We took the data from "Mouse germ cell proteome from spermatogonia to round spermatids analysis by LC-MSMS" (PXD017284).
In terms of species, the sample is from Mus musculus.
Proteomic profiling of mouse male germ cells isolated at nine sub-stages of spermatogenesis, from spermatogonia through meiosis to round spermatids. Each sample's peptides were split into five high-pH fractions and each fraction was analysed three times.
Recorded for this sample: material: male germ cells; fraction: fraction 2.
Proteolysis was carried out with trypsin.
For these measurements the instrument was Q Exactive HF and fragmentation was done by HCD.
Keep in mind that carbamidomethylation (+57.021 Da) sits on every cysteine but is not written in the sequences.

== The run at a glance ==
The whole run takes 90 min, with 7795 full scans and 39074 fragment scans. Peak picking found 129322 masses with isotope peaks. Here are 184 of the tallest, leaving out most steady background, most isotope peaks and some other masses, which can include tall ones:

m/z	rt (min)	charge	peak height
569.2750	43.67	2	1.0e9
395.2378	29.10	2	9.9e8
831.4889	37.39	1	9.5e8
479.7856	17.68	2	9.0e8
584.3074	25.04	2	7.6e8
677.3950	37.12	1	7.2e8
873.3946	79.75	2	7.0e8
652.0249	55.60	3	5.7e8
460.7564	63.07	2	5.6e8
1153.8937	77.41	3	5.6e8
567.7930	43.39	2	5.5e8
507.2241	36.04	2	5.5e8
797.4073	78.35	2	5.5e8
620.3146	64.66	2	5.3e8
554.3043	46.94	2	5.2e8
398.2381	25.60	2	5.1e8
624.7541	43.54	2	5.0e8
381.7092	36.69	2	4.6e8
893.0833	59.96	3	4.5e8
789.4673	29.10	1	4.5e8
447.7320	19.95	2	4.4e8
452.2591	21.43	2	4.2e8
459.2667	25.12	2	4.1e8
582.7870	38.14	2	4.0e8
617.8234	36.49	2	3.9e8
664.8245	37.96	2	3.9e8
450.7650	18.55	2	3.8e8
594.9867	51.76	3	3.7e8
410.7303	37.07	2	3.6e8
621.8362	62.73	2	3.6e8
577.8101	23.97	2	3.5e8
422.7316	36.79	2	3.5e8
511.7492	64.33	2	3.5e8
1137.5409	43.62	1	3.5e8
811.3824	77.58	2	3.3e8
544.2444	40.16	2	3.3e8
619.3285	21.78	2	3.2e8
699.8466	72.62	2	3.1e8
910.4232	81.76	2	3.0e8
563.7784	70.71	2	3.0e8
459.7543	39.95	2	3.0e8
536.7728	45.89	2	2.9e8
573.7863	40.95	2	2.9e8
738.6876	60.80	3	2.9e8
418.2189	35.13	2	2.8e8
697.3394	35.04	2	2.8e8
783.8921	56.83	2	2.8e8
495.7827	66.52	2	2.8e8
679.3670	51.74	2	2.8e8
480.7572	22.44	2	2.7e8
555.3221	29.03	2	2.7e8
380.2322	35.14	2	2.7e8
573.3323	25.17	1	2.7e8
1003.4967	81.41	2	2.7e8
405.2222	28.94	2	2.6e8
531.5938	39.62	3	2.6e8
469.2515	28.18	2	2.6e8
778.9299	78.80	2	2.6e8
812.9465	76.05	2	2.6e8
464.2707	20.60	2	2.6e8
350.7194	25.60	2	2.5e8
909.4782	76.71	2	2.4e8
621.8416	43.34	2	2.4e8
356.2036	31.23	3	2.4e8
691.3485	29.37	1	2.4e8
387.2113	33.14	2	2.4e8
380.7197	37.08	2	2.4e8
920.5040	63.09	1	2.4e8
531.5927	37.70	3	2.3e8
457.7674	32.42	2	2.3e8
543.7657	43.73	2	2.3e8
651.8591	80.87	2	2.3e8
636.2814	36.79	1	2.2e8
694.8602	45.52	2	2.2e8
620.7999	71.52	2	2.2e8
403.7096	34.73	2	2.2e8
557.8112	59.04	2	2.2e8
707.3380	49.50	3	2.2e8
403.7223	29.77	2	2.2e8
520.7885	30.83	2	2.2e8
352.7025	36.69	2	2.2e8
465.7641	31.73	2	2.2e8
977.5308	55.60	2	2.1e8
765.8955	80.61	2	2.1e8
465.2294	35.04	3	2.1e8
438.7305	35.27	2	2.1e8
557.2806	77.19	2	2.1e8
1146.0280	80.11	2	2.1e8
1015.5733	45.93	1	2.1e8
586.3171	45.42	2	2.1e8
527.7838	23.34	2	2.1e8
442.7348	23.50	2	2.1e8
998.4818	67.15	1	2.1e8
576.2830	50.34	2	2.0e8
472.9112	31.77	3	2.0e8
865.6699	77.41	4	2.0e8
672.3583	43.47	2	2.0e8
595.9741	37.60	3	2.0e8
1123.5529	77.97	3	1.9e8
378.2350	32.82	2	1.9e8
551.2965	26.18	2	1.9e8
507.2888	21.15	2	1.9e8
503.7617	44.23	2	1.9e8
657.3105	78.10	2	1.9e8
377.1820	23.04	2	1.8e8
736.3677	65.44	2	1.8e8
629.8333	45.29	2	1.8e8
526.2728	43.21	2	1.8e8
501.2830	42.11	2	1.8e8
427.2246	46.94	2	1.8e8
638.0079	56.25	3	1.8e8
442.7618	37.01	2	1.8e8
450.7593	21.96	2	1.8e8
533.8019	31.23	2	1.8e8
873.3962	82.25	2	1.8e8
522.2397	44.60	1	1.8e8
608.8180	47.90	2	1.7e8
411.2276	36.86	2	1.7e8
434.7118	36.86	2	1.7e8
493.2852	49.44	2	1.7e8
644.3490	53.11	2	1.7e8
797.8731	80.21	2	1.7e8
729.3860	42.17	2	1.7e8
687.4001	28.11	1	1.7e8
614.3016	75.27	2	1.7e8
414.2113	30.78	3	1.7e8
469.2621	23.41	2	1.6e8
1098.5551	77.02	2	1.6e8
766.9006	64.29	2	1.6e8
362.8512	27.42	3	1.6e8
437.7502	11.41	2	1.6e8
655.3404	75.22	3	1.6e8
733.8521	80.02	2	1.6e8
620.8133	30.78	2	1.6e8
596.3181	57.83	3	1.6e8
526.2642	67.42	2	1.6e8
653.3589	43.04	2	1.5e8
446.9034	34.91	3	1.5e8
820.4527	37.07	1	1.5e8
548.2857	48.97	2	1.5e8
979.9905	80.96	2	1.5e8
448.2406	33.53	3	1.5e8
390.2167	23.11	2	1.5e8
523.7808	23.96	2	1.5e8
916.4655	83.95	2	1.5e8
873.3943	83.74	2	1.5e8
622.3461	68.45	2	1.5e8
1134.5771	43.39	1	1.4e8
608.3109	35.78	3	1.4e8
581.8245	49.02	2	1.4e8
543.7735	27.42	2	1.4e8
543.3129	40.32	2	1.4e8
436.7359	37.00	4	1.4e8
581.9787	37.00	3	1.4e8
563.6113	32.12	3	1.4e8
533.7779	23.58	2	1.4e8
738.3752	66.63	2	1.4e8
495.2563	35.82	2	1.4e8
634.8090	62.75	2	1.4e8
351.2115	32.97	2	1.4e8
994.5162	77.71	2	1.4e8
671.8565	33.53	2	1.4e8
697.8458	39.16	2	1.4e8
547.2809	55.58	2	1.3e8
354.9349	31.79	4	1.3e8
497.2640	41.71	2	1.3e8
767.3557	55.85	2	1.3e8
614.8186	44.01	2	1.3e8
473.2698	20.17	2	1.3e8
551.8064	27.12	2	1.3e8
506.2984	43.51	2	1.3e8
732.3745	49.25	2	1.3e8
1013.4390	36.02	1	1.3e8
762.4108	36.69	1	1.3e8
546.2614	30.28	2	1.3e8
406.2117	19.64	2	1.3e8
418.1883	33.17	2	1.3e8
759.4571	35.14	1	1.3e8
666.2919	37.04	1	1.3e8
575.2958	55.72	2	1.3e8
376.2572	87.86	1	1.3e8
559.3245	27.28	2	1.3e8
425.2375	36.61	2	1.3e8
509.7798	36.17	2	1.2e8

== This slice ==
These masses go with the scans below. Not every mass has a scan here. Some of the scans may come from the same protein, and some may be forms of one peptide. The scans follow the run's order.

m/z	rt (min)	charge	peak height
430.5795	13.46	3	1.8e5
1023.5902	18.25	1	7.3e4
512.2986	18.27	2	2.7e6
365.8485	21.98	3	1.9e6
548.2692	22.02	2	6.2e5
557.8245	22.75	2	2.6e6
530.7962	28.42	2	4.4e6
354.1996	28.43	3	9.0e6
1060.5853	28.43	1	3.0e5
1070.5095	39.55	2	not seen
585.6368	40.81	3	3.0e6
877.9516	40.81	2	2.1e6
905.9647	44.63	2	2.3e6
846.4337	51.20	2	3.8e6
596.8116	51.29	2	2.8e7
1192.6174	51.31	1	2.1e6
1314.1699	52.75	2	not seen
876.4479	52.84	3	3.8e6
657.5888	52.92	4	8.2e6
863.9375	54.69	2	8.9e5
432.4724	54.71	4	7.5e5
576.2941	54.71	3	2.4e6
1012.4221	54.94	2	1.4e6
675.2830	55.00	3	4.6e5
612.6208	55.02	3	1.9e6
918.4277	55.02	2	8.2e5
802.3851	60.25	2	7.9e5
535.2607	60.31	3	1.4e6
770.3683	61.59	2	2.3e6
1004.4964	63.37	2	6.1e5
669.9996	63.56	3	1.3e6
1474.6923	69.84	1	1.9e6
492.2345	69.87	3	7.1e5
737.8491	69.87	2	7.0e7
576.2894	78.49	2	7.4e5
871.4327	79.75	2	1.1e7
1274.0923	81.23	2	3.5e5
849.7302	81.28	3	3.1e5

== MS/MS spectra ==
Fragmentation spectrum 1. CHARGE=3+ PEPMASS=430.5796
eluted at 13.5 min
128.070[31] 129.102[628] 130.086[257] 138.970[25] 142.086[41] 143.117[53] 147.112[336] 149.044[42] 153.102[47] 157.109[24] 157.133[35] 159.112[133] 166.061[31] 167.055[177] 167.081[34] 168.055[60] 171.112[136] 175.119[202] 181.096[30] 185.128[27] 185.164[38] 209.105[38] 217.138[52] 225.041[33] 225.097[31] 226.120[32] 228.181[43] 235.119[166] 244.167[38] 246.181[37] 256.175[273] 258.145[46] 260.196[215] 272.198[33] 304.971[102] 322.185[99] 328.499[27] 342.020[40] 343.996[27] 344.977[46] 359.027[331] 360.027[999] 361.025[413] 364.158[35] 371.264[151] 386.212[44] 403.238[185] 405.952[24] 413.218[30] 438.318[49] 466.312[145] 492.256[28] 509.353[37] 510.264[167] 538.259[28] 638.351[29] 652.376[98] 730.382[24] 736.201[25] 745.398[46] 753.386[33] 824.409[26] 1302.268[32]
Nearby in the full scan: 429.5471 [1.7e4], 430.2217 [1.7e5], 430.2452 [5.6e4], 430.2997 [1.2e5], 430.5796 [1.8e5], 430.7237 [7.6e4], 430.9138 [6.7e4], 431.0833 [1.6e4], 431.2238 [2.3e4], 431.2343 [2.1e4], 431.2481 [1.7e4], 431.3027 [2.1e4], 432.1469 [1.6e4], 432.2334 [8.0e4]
Peak annotations: 129.10 y1-H2O, 130.09 y1-NH3, 147.11 y1, 228.18 a2, 256.18 b2, 258.15 y2-H2O, 364.16 internal PHE, 413.22 y3, 438.32 a4, 466.31 b4, 492.26 y4-H2O, 510.26 y4, 638.35 y5, 652.38 b6, 753.39 y6
ID: RVPLADKPHEK (prob. 99%)
Protein: E3 ubiquitin-protein ligase TRIM23 (Trim23, Q8BGX0)

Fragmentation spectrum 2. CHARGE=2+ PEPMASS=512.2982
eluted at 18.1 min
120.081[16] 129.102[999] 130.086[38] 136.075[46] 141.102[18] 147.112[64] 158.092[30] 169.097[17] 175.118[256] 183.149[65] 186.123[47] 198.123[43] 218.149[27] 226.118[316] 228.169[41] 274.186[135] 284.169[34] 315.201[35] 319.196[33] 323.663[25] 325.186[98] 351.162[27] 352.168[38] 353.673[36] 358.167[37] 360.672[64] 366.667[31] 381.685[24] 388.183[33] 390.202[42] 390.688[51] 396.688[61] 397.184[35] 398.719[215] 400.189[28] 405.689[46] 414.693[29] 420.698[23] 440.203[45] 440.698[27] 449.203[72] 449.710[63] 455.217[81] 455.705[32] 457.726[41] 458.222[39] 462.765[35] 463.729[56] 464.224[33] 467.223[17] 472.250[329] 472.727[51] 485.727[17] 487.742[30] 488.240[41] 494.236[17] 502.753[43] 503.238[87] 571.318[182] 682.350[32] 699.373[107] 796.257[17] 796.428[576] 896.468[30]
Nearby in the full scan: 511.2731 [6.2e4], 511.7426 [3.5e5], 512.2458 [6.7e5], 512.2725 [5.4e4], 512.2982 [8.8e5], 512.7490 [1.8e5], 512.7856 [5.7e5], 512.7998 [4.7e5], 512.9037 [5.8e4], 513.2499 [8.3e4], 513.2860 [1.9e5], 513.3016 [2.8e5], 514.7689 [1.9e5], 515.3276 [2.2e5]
Peak annotations: 158.09 y1-NH3, 175.12 y1, 228.17 b2, 325.19 internal PQV, 358.17 y3-NH3, 390.20 y7-NH3++, 398.72 y7++, 462.77 y8++, 472.25 y4, 571.32 y5, 682.35 y6-NH3, 699.37 y6, 796.43 y7
ID: VKPQVPAER (prob. 99%)
Protein: Ubiquitin carboxyl-terminal hydrolase 8 (Usp8, Q80U87)

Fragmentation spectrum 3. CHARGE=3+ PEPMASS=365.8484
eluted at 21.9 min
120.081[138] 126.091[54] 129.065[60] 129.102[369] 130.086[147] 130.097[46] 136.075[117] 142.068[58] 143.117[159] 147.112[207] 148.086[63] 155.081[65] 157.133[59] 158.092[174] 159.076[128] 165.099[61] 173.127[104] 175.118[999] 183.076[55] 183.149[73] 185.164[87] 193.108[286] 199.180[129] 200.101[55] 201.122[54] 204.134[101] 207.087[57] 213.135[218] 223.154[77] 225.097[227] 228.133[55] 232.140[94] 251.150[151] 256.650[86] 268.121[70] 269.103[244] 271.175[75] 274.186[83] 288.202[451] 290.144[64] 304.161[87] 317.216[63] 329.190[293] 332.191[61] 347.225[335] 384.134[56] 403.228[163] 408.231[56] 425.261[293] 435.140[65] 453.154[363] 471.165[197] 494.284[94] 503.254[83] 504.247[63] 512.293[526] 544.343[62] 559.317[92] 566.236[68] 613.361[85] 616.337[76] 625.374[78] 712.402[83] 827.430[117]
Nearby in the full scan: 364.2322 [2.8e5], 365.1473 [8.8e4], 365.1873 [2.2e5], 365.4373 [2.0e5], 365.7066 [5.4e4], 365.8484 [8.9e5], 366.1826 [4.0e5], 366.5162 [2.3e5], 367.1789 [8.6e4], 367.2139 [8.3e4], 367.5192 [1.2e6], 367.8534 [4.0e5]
Peak annotations: 158.09 y1-NH3, 173.13 internal SL-CO, 175.12 y1, 201.12 internal SL, 207.09 internal SH-H2O, 213.14 y3++, 223.15 internal HL-CO, 225.10 internal SH, 251.15 internal HL, 256.65 y4++, 269.10 b2, 271.18 y2-NH3, 288.20 y2, 384.13 b3, 408.23 y3-NH3, 425.26 y3, 453.15 b4-H2O, 471.17 b4, 494.28 y4-H2O, 512.29 y4, 566.24 b5-H2O, 625.37 y5, 712.40 y6, 827.43 y7
ID: HMN(deam)SLSHLR (prob. 99%)
Protein: Inner nuclear membrane protein Man1 (Lemd3, Q9WU40)

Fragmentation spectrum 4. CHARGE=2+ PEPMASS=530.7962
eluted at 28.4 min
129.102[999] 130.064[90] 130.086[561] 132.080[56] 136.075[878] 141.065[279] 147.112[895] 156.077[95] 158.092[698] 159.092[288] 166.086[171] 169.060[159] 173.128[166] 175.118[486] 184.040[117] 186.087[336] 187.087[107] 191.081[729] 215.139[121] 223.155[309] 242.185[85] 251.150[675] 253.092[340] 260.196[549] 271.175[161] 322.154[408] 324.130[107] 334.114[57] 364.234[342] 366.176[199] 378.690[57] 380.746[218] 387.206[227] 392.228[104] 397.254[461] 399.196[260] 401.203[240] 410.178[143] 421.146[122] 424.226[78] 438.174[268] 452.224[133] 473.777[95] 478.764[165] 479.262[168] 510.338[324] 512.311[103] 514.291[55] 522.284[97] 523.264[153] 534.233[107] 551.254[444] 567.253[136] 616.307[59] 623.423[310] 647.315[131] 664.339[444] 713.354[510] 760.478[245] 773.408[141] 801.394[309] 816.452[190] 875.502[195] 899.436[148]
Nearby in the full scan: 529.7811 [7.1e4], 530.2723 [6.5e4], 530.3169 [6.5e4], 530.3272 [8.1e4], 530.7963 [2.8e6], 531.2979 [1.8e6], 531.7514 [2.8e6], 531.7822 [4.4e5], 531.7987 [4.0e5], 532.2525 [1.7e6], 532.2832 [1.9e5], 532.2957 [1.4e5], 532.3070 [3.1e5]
Peak annotations: 129.10 y1-H2O, 130.09 y1-NH3, 147.11 y1, 158.09 a2, 169.06 b2-NH3, 186.09 b2, 223.16 internal HL-CO, 242.19 y2-H2O, 251.15 internal HL, 253.09 internal DH, 260.20 y2, 324.13 internal ADH, 364.23 internal HLL, 366.18 internal DHL, 380.75 y6++, 397.25 y3, 401.20 b7++, 410.18 a4, 421.15 b4-NH3, 438.17 b4, 473.78 y8++, 479.26 internal DHLL, 510.34 y4, 522.28 p-NH3++, 523.26 a5, 534.23 b5-NH3, 551.25 b5, 623.42 y5, 647.32 b6-NH3, 664.34 b6, 760.48 y6, 773.41 a7, 801.39 b7, 875.50 y7
ID: NADHLLHLK (prob. 99%)
Protein: U3 small nucleolar RNA-associated protein 4 homolog (Utp4, Q8R2N2)

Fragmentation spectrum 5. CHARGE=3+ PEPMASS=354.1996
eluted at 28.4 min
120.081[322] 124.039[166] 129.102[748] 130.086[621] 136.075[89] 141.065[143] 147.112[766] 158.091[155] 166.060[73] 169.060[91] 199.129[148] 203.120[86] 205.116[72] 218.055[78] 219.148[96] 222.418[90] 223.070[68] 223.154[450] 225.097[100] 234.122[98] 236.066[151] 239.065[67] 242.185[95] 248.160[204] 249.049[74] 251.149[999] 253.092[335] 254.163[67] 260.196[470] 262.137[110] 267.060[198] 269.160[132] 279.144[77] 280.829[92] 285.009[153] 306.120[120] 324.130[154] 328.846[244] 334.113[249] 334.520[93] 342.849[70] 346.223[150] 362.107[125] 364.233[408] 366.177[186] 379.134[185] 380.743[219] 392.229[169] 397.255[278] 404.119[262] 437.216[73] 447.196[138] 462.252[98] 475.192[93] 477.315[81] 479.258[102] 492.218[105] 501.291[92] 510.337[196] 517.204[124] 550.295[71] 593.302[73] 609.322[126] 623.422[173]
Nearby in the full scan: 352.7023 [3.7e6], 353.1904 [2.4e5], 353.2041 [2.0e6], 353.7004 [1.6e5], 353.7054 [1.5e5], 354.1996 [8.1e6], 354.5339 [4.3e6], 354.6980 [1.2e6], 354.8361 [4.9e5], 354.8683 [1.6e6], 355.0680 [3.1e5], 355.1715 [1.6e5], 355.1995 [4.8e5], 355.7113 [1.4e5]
The same neutral mass as scan 4, at another charge and at about the same time. The peaks in common include scan 4's y1, y2, y3, y4, y5 and y6++.
Peak annotations: 129.10 y1-H2O, 130.09 y1-NH3, 147.11 y1, 158.09 a2, 169.06 b2-NH3, 199.13 y3++, 242.19 y2-H2O, 254.16 y6+++, 260.20 y2, 324.13 internal ADH, 364.23 internal HLL, 366.18 internal DHL, 380.74 y6++, 397.26 y3, 437.22 internal ADHL, 477.32 internal LLHL, 479.26 internal DHLL, 501.29 internal HLLH, 510.34 y4, 623.42 y5
ID: NADHLLHLK (prob. 99%)
Protein: U3 small nucleolar RNA-associated protein 4 homolog (Utp4, Q8R2N2)

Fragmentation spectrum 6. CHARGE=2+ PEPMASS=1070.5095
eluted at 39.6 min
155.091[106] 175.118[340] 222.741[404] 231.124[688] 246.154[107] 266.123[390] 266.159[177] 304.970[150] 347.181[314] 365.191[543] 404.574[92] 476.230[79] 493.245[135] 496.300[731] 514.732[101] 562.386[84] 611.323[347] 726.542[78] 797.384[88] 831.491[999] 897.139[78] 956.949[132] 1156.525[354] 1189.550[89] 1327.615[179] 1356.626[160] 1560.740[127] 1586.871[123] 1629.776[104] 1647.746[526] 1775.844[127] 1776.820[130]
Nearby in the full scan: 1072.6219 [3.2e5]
Peak annotations: 175.12 y1, 246.15 y2, 266.12 internal HQ, 347.18 b3-H2O, 365.19 b3, 476.23 b4-NH3, 493.25 b4, 496.30 y4, 611.32 y5, 797.38 y7, 956.95 y18++, 1156.53 y11, 1356.63 y13, 1560.74 y15, 1629.78 y16-H2O, 1647.75 y16, 1775.84 y17
ID: NLHQSGFSLSGSQADDHIAR (prob. 99%)
Protein: Dihydropyrimidinase-related protein 4 (Dpysl4, O35098)

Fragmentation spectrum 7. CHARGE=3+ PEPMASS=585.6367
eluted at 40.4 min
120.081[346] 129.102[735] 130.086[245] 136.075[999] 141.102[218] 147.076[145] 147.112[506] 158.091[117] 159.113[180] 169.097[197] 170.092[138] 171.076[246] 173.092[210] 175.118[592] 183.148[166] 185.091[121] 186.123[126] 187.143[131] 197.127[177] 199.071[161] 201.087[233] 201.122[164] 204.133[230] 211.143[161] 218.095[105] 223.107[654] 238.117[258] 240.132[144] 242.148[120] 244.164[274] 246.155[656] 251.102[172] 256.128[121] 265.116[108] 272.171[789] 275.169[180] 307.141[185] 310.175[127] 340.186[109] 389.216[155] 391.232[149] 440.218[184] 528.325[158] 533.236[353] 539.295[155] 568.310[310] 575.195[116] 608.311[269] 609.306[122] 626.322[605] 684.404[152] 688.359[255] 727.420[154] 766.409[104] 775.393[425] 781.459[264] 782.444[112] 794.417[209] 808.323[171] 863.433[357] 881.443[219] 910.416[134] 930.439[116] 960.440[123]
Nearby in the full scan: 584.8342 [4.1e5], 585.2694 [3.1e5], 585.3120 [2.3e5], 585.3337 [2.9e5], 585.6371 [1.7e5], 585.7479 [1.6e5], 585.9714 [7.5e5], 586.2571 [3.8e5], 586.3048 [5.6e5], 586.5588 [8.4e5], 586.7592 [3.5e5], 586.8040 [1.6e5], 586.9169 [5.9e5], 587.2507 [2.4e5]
Peak annotations: 129.10 y1-H2O, 130.09 y1-NH3, 147.11 y1, 186.12 y2-H2O, 204.13 y2, 238.12 internal SPA-H2O, 256.13 internal SPA, 275.17 y3, 389.22 y4, 440.22 b4, 539.30 b5, 608.31 b6-H2O, 626.32 b6, 688.36 y7, 775.39 y8, 794.42 b8, 863.43 b9-H2O, 881.44 b9
ID: RPADVSPASVSGELNAGK (prob. 99%)
Protein: Ubiquitin carboxyl-terminal hydrolase 8 (Usp8, Q80U87)

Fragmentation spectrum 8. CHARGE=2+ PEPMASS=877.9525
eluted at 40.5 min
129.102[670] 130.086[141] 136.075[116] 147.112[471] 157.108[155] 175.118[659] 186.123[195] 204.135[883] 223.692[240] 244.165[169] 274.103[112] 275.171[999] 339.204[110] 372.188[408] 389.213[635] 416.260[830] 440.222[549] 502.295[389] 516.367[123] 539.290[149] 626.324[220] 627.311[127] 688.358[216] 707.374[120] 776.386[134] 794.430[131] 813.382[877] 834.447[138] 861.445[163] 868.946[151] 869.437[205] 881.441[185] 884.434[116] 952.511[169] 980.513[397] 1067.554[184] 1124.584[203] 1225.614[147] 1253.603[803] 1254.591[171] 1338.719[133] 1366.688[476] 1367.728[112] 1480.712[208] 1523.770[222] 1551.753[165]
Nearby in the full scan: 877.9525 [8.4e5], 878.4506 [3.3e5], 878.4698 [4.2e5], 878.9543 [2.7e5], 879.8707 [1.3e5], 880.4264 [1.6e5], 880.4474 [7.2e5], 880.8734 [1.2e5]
Same neutral mass as scan 7, in a different charge state and at about the same time. The peaks in common include scan 7's b5, b6, b9, y1, y2, y3, y4 and y7.
Peak annotations: 129.10 y1-H2O, 130.09 y1-NH3, 147.11 y1, 186.12 y2-H2O, 204.14 y2, 274.10 internal SGE, 275.17 y3, 372.19 y4-NH3, 389.21 y4, 440.22 b4, 502.30 y5, 539.29 b5, 626.32 b6, 627.31 b13++, 688.36 y7, 776.39 b16++, 868.95 p-H2O++, 869.44 p-NH3++, 881.44 b9, 952.51 a10, 980.51 b10, 1067.55 b11, 1225.61 a13, 1253.60 b13, 1366.69 b14, 1480.71 b15, 1523.77 a16, 1551.75 b16
ID: RPADVSPASVSGELNAGK (prob. 99%)
Protein: Ubiquitin carboxyl-terminal hydrolase 8 (Usp8, Q80U87)

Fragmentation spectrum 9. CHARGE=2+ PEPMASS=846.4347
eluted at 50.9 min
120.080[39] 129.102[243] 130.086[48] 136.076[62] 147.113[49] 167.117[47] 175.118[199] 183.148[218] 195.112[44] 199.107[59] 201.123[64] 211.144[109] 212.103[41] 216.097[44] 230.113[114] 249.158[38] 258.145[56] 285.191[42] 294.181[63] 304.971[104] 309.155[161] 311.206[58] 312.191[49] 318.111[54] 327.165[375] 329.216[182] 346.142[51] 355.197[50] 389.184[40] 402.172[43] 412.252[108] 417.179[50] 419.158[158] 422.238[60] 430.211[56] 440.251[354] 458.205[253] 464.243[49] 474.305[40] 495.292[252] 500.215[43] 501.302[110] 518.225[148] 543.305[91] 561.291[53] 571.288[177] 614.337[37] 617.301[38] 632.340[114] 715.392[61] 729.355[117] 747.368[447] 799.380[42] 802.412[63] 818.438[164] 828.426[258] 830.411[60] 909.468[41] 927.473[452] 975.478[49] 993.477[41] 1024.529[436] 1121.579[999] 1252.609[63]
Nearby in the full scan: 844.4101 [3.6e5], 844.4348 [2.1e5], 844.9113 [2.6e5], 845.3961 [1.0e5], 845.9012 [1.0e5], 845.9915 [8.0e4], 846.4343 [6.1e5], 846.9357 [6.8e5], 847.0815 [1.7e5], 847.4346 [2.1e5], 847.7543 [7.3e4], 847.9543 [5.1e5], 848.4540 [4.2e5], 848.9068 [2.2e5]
Peak annotations: 129.10 y1-H2O, 130.09 y1-NH3, 147.11 y1, 167.12 internal PP-CO, 183.15 a2, 195.11 internal PP, 199.11 internal PT, 211.14 b2, 212.10 internal TQ-H2O, 216.10 internal TN, 230.11 internal TQ, 258.15 y2-H2O, 294.18 b3-H2O, 309.16 internal PTQ-H2O, 312.19 b3, 327.17 internal PTQ, 412.25 a4, 422.24 b4-H2O, 440.25 b4, 458.21 internal PTQM, 464.24 y8++, 561.29 y10++, 571.29 b5, 830.41 y7, 909.47 y8-H2O, 927.47 y8, 1024.53 y9, 1121.58 y10, 1252.61 y11
ID: LPTQMPPPPIETNEK (prob. 99%)
Protein: Ubiquitin carboxyl-terminal hydrolase 8 (Usp8, Q80U87)

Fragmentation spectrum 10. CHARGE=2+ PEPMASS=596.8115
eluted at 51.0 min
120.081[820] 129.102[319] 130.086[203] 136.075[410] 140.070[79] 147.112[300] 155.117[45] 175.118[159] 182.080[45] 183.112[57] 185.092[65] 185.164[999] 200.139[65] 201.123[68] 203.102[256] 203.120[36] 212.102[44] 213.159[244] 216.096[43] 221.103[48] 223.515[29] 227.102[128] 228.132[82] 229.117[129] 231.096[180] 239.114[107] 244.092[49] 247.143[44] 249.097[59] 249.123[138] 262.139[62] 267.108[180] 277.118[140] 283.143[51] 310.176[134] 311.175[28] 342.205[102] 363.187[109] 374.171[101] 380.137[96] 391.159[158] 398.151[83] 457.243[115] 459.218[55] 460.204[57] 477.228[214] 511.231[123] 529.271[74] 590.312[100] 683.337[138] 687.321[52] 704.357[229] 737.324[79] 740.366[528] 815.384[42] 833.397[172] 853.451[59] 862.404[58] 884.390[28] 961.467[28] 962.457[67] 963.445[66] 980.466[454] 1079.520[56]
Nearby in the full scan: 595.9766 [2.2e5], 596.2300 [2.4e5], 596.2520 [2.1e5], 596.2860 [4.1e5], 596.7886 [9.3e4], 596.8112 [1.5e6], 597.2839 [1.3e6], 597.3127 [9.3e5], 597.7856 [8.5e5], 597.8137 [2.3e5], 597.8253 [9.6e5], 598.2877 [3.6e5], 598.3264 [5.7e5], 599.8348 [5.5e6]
Peak annotations: 120.08 imm(F), 129.10 y1-H2O, 130.09 y1-NH3, 147.11 y1, 185.16 a2, 200.14 internal NL-CO, 213.16 b2, 216.10 internal NT, 228.13 internal NL, 244.09 internal EN, 247.14 internal VF, 249.12 internal FE-CO, 262.14 y2, 277.12 internal FE, 363.19 y3, 391.16 internal FEN, 459.22 y4-H2O, 460.20 y4-NH3, 477.23 y4, 590.31 y5, 704.36 y6, 815.38 y7-H2O, 833.40 y7, 962.46 y8-H2O, 963.45 y8-NH3, 980.47 y8
ID: LVFENLNTDK (prob. 99%)
Protein: Isoform 4 of TSC22 domain family protein 3 (Tsc22d3, Q9Z2S7-4) (or a close relative)

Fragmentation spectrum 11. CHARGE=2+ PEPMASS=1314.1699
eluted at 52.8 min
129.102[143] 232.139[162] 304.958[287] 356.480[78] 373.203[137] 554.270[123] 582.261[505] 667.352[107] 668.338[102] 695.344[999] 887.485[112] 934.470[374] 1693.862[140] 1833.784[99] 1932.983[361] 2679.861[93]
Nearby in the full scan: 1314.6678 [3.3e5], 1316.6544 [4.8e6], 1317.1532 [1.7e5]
Peak annotations: 129.10 y1-H2O, 373.20 y3, 582.26 b7, 667.35 a8, 695.34 b8, 934.47 b11, 1693.86 y17, 1932.98 y20
ID: ASSAGAHLPAAPDLPEQAAAAAASKPEK (prob. 60%)
Protein: Isoform 4 of TSC22 domain family protein 3 (Tsc22d3, Q9Z2S7-4), if the peptide is right

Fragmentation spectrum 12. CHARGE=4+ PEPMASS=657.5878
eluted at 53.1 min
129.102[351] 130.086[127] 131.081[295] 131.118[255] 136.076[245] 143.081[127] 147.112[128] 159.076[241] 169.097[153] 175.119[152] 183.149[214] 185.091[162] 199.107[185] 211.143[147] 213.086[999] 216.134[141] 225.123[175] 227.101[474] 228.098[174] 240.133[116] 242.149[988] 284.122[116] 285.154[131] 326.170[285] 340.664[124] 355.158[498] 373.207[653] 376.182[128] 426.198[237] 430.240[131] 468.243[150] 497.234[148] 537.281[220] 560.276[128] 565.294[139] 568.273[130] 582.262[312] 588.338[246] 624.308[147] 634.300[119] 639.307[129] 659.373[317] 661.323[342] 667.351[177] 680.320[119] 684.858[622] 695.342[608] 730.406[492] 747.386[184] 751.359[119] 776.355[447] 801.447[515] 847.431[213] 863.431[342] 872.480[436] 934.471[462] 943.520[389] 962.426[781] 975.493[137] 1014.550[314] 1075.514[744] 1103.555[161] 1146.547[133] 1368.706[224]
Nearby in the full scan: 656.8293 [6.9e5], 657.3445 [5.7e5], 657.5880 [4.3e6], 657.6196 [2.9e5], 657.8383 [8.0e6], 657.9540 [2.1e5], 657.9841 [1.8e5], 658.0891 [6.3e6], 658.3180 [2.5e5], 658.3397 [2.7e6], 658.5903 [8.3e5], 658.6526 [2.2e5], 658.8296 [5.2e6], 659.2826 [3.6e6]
Peak annotations: 129.10 y1-H2O, 130.09 y1-NH3, 131.08 a2, 143.08 internal AA, 147.11 y1, 159.08 b2, 169.10 internal PA, 183.15 internal LP-CO, 185.09 internal PD-CO, 199.11 internal PE-CO, 211.14 internal LP, 213.09 internal PD, 216.13 internal SK, 227.10 internal PE, 228.10 b3-H2O, 240.13 internal PAA, 242.15 y4-H2O++, 284.12 internal APD, 285.15 internal AAAA, 326.17 internal PDL, 355.16 internal PEQ, 373.21 y3, 426.20 internal PEQA, 468.24 internal LPEQ, 497.23 internal PEQAA, 565.29 y17+++, 568.27 internal PEQAAA, 582.26 b7, 588.34 y5, 659.37 y6, 667.35 a8, 680.32 internal PDLPEQ, 684.86 y14++, 695.34 b8, 730.41 y7, 801.45 y8, 847.43 y17++, 863.43 b10, 872.48 y9, 934.47 b11, 943.52 y10, 1014.55 y11, 1146.55 b13, 1368.71 y14
ID: ASSAGAHLPAAPDLPEQAAAAAASKPEK (prob. 99%)
Protein: Isoform 4 of TSC22 domain family protein 3 (Tsc22d3, Q9Z2S7-4)

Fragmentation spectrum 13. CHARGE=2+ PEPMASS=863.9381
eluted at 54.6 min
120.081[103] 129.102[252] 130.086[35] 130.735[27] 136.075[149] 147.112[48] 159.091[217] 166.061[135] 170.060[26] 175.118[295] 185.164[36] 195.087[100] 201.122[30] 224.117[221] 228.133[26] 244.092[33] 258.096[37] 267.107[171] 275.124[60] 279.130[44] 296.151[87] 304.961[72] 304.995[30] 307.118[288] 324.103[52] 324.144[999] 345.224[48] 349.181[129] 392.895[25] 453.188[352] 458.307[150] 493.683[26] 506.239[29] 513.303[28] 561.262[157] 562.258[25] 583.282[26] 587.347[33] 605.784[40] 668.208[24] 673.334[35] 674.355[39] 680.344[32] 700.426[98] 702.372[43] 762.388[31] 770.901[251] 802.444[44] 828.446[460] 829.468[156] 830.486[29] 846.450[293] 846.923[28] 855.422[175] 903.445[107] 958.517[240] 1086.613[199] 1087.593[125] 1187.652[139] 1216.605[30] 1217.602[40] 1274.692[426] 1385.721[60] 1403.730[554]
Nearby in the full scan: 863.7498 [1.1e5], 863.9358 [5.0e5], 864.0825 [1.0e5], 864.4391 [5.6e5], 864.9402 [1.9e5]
Peak annotations: 159.09 imm(W), 175.12 y1, 267.11 internal HE, 296.15 a2, 324.14 b2, 453.19 b3, 458.31 y4, 562.26 b9-NH3++, 587.35 y5, 700.43 y6, 702.37 y12++, 762.39 y13-NH3++, 770.90 y13++, 829.47 y7, 855.42 p-NH3++, 958.52 y8, 1086.61 y9, 1187.65 y10, 1274.69 y11, 1385.72 y12-H2O, 1403.73 y12
ID: WHESTKEELEALVR (prob. 98%)
Protein: Dihydropyrimidinase-related protein 4 (Dpysl4, O35098)

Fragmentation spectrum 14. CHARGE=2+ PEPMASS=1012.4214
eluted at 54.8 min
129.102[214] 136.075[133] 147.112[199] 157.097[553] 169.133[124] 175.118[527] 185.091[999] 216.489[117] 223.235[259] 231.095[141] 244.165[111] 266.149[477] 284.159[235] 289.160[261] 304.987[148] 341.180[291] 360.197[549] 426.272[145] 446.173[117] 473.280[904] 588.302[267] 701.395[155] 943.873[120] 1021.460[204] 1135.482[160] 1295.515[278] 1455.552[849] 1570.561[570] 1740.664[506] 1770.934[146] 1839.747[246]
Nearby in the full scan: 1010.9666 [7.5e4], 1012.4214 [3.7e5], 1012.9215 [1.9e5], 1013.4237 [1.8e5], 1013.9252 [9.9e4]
Peak annotations: 157.10 a2, 175.12 y1, 185.09 b2, 266.15 b3-H2O, 284.16 b3, 289.16 y2, 341.18 b4, 360.20 y3, 473.28 y4, 588.30 y5, 701.40 y6, 1021.46 y8, 1135.48 y9, 1295.52 y10, 1455.55 y11, 1570.56 y12, 1740.66 y14, 1839.75 y15
ID: SPVGLDCCNCCLDLANR (prob. 99%)
Protein: Isoform 4 of TSC22 domain family protein 3 (Tsc22d3, Q9Z2S7-4) (or a close relative)

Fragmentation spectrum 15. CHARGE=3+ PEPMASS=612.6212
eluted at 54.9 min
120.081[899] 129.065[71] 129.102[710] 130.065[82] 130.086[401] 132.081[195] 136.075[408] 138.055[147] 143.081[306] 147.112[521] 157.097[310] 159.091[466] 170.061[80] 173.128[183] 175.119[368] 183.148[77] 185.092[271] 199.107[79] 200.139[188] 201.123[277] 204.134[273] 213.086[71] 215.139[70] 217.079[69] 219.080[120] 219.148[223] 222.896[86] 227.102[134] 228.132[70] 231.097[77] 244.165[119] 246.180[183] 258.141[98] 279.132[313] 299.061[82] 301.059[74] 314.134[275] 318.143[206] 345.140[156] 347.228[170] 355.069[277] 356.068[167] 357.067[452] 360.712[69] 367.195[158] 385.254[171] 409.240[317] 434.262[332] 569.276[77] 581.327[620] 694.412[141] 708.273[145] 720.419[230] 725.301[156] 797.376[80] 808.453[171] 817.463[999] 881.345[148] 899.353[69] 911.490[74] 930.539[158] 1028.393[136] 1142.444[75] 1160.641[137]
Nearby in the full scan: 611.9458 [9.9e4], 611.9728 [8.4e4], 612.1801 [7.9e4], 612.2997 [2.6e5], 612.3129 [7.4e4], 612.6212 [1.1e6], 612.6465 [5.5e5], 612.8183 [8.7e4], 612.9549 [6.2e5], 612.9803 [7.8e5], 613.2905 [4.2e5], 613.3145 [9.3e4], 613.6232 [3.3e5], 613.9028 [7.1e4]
Peak annotations: 120.08 imm(F), 129.10 y1-H2O, 130.09 y1-NH3, 147.11 y1, 159.09 imm(W), 246.18 y2, 347.23 y3, 434.26 y4, 581.33 y5, 694.41 y6, 725.30 b7, 808.45 y7, 881.35 b9-H2O, 899.35 b9, 1028.39 b10, 1142.44 b11
ID: WGAHGTDSSENIFSTVK (prob. 99%)
Protein: Intraflagellar transport-associated protein (Iftap, Q9CQI4)

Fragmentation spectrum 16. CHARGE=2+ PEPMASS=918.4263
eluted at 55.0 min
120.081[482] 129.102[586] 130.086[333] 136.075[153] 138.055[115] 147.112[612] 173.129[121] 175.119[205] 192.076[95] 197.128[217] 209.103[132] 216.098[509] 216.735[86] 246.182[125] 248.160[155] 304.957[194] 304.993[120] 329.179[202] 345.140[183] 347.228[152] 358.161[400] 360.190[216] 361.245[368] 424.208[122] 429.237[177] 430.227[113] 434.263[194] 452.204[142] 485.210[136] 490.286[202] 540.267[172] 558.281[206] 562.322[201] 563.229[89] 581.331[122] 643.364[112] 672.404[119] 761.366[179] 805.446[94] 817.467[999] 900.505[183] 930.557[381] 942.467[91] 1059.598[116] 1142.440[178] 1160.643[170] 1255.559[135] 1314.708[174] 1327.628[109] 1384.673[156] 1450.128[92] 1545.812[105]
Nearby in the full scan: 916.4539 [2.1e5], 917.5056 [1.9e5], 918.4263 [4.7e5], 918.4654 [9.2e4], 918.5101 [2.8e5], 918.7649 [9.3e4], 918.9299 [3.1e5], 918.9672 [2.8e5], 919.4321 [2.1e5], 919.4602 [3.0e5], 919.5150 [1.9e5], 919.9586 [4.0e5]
Same neutral mass as scan 15, at another charge and at about the same time. Recurring here: scan 15's b11, y1, y2, y3, y4 and y5.
Peak annotations: 120.08 imm(F), 129.10 y1-H2O, 130.09 y1-NH3, 147.11 y1, 246.18 y2, 347.23 y3, 424.21 a4, 434.26 y4, 452.20 b4, 581.33 y5, 761.37 y14++, 1142.44 b11, 1327.63 y12, 1384.67 y13
ID: WGAHGTDSSENIFSTVK (prob. 99%)
Protein: Intraflagellar transport-associated protein (Iftap, Q9CQI4)

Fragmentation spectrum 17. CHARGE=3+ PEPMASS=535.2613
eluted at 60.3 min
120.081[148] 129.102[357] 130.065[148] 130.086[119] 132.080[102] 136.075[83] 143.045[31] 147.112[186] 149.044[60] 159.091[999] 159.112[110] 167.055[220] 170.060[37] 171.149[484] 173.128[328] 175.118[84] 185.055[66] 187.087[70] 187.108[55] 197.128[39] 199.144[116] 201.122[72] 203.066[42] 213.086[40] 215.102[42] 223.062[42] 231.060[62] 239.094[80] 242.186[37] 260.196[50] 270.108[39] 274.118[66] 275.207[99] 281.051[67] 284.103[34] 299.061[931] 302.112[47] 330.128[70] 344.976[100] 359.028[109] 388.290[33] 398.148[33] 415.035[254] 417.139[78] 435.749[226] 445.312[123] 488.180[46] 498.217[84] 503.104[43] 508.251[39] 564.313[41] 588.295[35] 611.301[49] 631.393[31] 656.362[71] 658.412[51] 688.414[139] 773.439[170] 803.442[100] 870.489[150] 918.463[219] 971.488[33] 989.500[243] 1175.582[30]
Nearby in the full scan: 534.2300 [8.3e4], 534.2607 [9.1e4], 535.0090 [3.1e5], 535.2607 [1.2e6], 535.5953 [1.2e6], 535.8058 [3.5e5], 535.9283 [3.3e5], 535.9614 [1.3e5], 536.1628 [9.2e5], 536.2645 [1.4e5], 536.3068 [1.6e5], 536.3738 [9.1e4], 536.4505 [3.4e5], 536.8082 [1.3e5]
Peak annotations: 129.10 y1-H2O, 130.09 y1-NH3, 147.11 y1, 159.09 imm(W), 171.15 a2, 199.14 b2, 275.21 y2, 330.13 internal VDD, 388.29 y3, 417.14 internal DDW, 445.31 y4, 488.18 internal DDWA, 588.30 y10++, 631.39 y5, 688.41 y6, 803.44 y7, 918.46 y8, 971.49 y9-H2O, 989.50 y9, 1175.58 y10
ID: VVDDWAN(deam)DGWGLKK (prob. 99%)
Protein: Calnexin (Canx, P35564)

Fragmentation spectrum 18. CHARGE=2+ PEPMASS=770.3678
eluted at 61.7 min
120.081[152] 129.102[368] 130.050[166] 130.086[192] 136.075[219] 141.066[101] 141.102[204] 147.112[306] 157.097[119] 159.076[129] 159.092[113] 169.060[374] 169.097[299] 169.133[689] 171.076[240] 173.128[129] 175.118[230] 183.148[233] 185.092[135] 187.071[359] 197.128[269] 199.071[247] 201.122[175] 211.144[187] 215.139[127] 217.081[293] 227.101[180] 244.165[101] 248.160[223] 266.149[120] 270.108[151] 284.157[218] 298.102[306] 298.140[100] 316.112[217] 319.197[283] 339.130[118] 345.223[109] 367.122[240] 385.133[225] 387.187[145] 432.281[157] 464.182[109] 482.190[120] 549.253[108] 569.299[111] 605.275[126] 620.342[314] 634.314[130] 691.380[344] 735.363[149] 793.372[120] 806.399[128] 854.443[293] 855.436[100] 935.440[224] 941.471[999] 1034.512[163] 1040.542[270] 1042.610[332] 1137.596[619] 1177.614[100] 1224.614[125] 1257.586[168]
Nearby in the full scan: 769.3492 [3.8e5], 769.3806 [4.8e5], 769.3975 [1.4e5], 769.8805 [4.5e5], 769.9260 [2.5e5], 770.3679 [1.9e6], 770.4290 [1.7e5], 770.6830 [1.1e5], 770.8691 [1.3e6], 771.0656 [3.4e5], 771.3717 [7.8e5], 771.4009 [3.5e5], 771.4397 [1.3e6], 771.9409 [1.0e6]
Peak annotations: 129.10 y1-H2O, 130.09 y1-NH3, 136.08 imm(Y), 147.11 y1, 157.10 internal SP-CO, 159.08 a2, 169.06 b2-H2O, 169.13 internal PV-CO, 185.09 internal SP, 187.07 b2, 197.13 internal PV, 199.07 internal ES-H2O, 217.08 internal ES, 248.16 y2, 266.15 internal SPV-H2O, 284.16 internal SPV, 298.10 b3-H2O, 316.11 b3, 319.20 y3, 385.13 b4-H2O, 432.28 y4, 482.19 b5-H2O, 569.30 y11++, 620.34 y6, 691.38 y7, 854.44 y8, 941.47 y9, 1040.54 y10, 1137.60 y11, 1224.61 y12
ID: EGESPVSYAGMLATK (prob. 99%)
Protein: Thioredoxin domain-containing protein 16 (Txndc16, Q7TN22)
Probable second peptide in the scan: LVQHILGTEDAVVEATSSDAVR, 3+, precursor 770.73. Ions: 175.12 y1, 345.22 y3, 634.31 y6, 735.36 y7, 806.40 y8, 935.44 y9, 1034.51 y10, 1177.61 b11

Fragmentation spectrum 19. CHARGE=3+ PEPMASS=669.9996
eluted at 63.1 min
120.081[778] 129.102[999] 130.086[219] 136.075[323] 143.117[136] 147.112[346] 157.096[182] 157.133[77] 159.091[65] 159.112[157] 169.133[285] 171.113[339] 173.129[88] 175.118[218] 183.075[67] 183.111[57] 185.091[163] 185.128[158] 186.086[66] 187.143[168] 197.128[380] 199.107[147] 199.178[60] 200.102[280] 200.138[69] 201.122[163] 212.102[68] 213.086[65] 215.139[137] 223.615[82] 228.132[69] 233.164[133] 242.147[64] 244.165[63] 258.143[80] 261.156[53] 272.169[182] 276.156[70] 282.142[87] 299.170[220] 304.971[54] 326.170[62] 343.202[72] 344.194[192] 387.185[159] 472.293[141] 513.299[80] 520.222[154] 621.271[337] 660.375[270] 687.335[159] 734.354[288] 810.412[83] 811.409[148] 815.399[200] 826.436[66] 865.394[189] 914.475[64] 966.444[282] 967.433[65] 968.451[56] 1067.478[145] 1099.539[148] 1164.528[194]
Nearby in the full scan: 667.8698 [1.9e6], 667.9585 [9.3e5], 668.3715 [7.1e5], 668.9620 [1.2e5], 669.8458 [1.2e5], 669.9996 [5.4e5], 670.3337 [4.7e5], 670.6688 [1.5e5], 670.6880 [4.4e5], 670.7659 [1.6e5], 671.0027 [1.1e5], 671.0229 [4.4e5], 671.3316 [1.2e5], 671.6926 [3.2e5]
Peak annotations: 120.08 imm(F), 129.10 y1-H2O, 130.09 y1-NH3, 147.11 y1, 199.11 b4-NH3++, 258.14 y2-H2O, 276.16 y2, 282.14 internal PSP, 299.17 b3-H2O, 344.19 internal PVF, 387.19 y3-H2O, 472.29 internal KPVF, 513.30 b5, 520.22 y4, 621.27 y5, 660.38 b6, 734.35 y6, 826.44 b8-H2O, 865.39 y7, 966.44 y8, 1067.48 y9, 1164.53 y10
ID: STKPVFPSPTTMLTDEEK (prob. 99%)
Protein: Ubiquitin carboxyl-terminal hydrolase 8 (Usp8, Q80U87)

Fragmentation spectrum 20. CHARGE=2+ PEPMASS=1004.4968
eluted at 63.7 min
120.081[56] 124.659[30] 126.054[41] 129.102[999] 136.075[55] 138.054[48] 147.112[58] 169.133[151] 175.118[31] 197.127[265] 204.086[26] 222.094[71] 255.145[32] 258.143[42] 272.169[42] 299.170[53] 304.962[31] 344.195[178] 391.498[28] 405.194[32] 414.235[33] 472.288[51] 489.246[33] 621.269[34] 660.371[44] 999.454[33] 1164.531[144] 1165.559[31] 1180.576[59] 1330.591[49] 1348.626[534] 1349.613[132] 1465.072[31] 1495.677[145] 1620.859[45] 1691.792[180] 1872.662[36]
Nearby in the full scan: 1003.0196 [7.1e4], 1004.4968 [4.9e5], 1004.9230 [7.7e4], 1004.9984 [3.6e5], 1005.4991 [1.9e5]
The same neutral mass as scan 19, in a different charge state. Shared peaks include scan 19's b6, y1, y5 and y10.
Peak annotations: 120.08 imm(F), 129.10 y1-H2O, 147.11 y1, 258.14 y2-H2O, 299.17 b3-H2O, 344.20 internal PVF, 405.19 y3, 414.24 b4, 472.29 internal KPVF, 621.27 y5, 660.37 b6, 1164.53 y10, 1330.59 y12-H2O, 1348.63 y12, 1495.68 y13, 1691.79 y15
ID: STKPVFPSPTTMLTDEEK (prob. 90%)
Protein: Ubiquitin carboxyl-terminal hydrolase 8 (Usp8, Q80U87)

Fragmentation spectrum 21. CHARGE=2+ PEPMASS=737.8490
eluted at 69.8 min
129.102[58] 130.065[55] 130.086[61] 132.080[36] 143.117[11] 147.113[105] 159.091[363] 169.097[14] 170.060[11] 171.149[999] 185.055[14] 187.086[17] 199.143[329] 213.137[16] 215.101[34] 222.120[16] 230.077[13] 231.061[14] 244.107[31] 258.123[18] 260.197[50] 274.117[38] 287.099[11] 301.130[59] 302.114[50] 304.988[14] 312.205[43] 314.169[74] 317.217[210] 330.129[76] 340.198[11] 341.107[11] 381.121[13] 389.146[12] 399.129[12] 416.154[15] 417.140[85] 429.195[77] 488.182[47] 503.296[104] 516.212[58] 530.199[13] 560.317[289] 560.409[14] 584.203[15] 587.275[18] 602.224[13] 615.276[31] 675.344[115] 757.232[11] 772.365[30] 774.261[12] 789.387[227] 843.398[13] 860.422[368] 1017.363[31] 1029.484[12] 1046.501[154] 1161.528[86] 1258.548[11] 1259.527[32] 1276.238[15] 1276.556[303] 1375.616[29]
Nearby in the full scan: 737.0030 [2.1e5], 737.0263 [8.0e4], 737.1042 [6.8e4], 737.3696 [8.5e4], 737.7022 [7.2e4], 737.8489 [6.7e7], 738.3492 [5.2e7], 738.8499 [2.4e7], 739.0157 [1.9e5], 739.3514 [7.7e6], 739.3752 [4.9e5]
Against scan 17, this peptide measures about 129.08 Da lighter. Shared peaks include scan 17's b2 and y1. Moved by the same mass: scan 17's y8 to 789.39 (y7 here), y9 to 860.42 (y8 here), y10 to 1046.50 (y9 here).
Peak annotations: 129.10 y1-H2O, 130.09 y1-NH3, 147.11 y1, 159.09 imm(W), 171.15 a2, 199.14 b2, 215.10 internal VD, 230.08 internal ND, 231.06 internal DD, 244.11 internal GW, 258.12 internal WA, 260.20 y2, 274.12 internal DW-CO, 287.10 internal NDG, 301.13 internal GWG, 302.11 internal DW, 314.17 b3, 317.22 y3, 330.13 internal VDD, 416.15 internal DGWG, 417.14 internal DDW, 429.20 b4, 503.30 y4, 560.32 y5, 615.28 b5, 675.34 y6, 772.37 y7-NH3, 789.39 y7, 843.40 y8-NH3, 860.42 y8, 1029.48 y9-NH3, 1046.50 y9, 1161.53 y10, 1258.55 y11-H2O, 1259.53 y11-NH3, 1276.56 y11, 1375.62 y12
ID: VVDDWANDGWGLK (prob. 99%)
Protein: Calnexin (Canx, P35564)

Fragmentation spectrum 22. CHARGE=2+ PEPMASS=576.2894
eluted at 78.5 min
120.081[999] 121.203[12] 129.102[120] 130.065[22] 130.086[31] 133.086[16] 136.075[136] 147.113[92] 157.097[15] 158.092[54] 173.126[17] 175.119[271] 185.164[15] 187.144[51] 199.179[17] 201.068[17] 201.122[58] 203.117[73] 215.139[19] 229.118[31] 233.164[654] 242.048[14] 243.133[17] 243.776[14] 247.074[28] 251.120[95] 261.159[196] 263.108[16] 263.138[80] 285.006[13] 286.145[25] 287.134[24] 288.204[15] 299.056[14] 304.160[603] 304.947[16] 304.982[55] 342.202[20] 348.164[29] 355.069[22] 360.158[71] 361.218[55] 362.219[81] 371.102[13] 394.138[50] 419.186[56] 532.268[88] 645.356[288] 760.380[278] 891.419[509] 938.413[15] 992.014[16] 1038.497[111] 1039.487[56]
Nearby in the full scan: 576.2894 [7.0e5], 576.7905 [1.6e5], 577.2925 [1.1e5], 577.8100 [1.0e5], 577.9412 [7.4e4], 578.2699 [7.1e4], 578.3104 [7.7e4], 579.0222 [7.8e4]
Peak annotations: 120.08 imm(F), 158.09 y1-NH3, 175.12 y1, 201.12 internal DL-CO, 229.12 internal DL, 233.16 a2, 247.07 internal MD, 261.16 b2, 287.13 y2-NH3, 304.16 y2, 342.20 internal DLL, 360.16 internal MDL, 419.19 y3, 532.27 y4, 645.36 y5, 760.38 y6, 891.42 y7, 1038.50 y8
ID: LFMDLLDER (prob. 99%)
Protein: U3 small nucleolar RNA-associated protein 4 homolog (Utp4, Q8R2N2)

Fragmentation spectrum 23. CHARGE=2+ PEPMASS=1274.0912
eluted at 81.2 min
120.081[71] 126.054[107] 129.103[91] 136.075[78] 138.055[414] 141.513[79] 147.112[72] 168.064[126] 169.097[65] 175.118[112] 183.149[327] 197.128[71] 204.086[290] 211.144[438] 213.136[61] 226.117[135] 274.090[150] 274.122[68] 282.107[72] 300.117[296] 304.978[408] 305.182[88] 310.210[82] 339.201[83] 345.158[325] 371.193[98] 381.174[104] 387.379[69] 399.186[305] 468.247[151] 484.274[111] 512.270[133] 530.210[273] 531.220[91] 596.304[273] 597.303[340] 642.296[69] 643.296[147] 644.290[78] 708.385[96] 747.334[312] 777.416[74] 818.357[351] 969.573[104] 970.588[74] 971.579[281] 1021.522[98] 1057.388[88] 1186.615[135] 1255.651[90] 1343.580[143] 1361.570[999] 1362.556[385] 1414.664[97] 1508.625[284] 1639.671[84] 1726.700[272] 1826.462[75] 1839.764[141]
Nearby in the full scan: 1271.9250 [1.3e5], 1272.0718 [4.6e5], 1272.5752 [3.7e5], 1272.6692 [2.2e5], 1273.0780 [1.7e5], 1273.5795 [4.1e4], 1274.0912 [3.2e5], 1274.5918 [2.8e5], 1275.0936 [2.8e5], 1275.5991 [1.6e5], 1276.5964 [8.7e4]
Peak annotations: 120.08 imm(F), 129.10 y1-H2O, 147.11 y1, 183.15 a2, 211.14 b2, 282.11 internal PDS-H2O, 300.12 internal PDS, 305.18 y3, 310.21 b3, 399.19 internal VPDS, 512.27 internal PDSVL, 708.39 b7, 818.36 y8, 1021.52 b10-H2O, 1186.62 b11, 1343.58 y13-H2O, 1361.57 y13, 1508.63 y14, 1639.67 y15, 1726.70 y16, 1839.76 y17
ID: LPVPDSVLSMFPSTEEGPEDDSAK (prob. 90%)
Protein: U6 snRNA phosphodiesterase 1 (Usb1, Q91W78)

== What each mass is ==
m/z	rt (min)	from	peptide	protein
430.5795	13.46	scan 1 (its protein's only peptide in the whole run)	RVPLADKPHEK	Trim23 (rests on one peptide)
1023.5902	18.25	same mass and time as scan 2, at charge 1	VKPQVPAER	Usp8
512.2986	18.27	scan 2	VKPQVPAER	Usp8
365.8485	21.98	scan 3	HMN(deam)SLSHLR	Lemd3
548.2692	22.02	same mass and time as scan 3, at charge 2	HMN(deam)SLSHLR	Lemd3
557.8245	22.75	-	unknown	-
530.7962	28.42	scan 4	NADHLLHLK	Utp4
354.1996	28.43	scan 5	NADHLLHLK	Utp4
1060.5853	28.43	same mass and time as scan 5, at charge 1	NADHLLHLK	Utp4
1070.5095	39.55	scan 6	NLHQSGFSLSGSQADDHIAR	Dpysl4
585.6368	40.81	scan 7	RPADVSPASVSGELNAGK	Usp8
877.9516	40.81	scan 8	RPADVSPASVSGELNAGK	Usp8
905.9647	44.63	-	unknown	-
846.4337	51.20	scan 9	LPTQMPPPPIETNEK	Usp8
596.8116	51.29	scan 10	LVFENLNTDK	Tsc22d3 (or a close relative)
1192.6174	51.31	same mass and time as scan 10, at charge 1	LVFENLNTDK	Tsc22d3 (or a close relative)
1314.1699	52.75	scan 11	ASSAGAHLPAAPDLPEQAAAAAASKPEK (uncertain)	Tsc22d3, if the peptide is right
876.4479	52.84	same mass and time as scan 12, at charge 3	ASSAGAHLPAAPDLPEQAAAAAASKPEK	Tsc22d3
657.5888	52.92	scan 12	ASSAGAHLPAAPDLPEQAAAAAASKPEK	Tsc22d3
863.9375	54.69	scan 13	WHESTKEELEALVR	Dpysl4
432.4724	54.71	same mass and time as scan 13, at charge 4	WHESTKEELEALVR	Dpysl4
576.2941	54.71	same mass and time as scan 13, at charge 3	WHESTKEELEALVR	Dpysl4
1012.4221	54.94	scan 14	SPVGLDCCNCCLDLANR	Tsc22d3 (or a close relative)
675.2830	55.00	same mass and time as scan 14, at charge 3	SPVGLDCCNCCLDLANR	Tsc22d3 (or a close relative)
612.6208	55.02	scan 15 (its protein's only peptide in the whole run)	WGAHGTDSSENIFSTVK	Iftap (rests on one peptide)
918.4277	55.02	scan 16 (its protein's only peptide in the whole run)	WGAHGTDSSENIFSTVK	Iftap (rests on one peptide)
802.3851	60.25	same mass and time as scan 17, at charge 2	VVDDWAN(deam)DGWGLKK	Canx
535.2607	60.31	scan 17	VVDDWAN(deam)DGWGLKK	Canx
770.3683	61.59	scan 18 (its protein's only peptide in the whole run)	EGESPVSYAGMLATK	Txndc16 (rests on one peptide)
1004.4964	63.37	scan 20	STKPVFPSPTTMLTDEEK	Usp8
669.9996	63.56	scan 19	STKPVFPSPTTMLTDEEK	Usp8
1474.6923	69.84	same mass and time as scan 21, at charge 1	VVDDWANDGWGLK	Canx
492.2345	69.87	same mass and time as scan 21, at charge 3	VVDDWANDGWGLK	Canx
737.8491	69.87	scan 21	VVDDWANDGWGLK	Canx
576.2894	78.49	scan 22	LFMDLLDER	Utp4
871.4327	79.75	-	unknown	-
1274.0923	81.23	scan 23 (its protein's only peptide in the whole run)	LPVPDSVLSMFPSTEEGPEDDSAK	Usb1 (rests on one peptide)
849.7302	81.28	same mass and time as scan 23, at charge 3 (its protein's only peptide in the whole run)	LPVPDSVLSMFPSTEEGPEDDSAK	Usb1 (rests on one peptide)

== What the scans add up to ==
- Scans 2, 7, 8, 9, 19 and 20: 4 peptides of Ubiquitin carboxyl-terminal hydrolase 8 (Usp8, Q80U87). These scans cover residues 347-361, 439-456, 575-592 and 660-668 of its 1080 residues.
- Scans 4, 5 and 22: 2 peptides of U3 small nucleolar RNA-associated protein 4 homolog (Utp4, Q8R2N2). These scans cover residues 378-386 and 651-659 of its 686 residues.
- Scans 6 and 13: 2 peptides of Dihydropyrimidinase-related protein 4 (Dpysl4, O35098). These scans cover residues 144-157 and 533-552 of its 572 residues.
- Scans 10, 12 and 14: 3 peptides of Isoform 4 of TSC22 domain family protein 3 (Tsc22d3, Q9Z2S7-4). These scans cover residues 6-33, 43-59 and 86-95 of its 234 residues. 2 of the peptides could also come from a close relative. Scan 11 may belong here too.
- Scans 17 and 21: 2 peptides of Calnexin (Canx, P35564). These scans cover residues 447-460 of its 591 residues.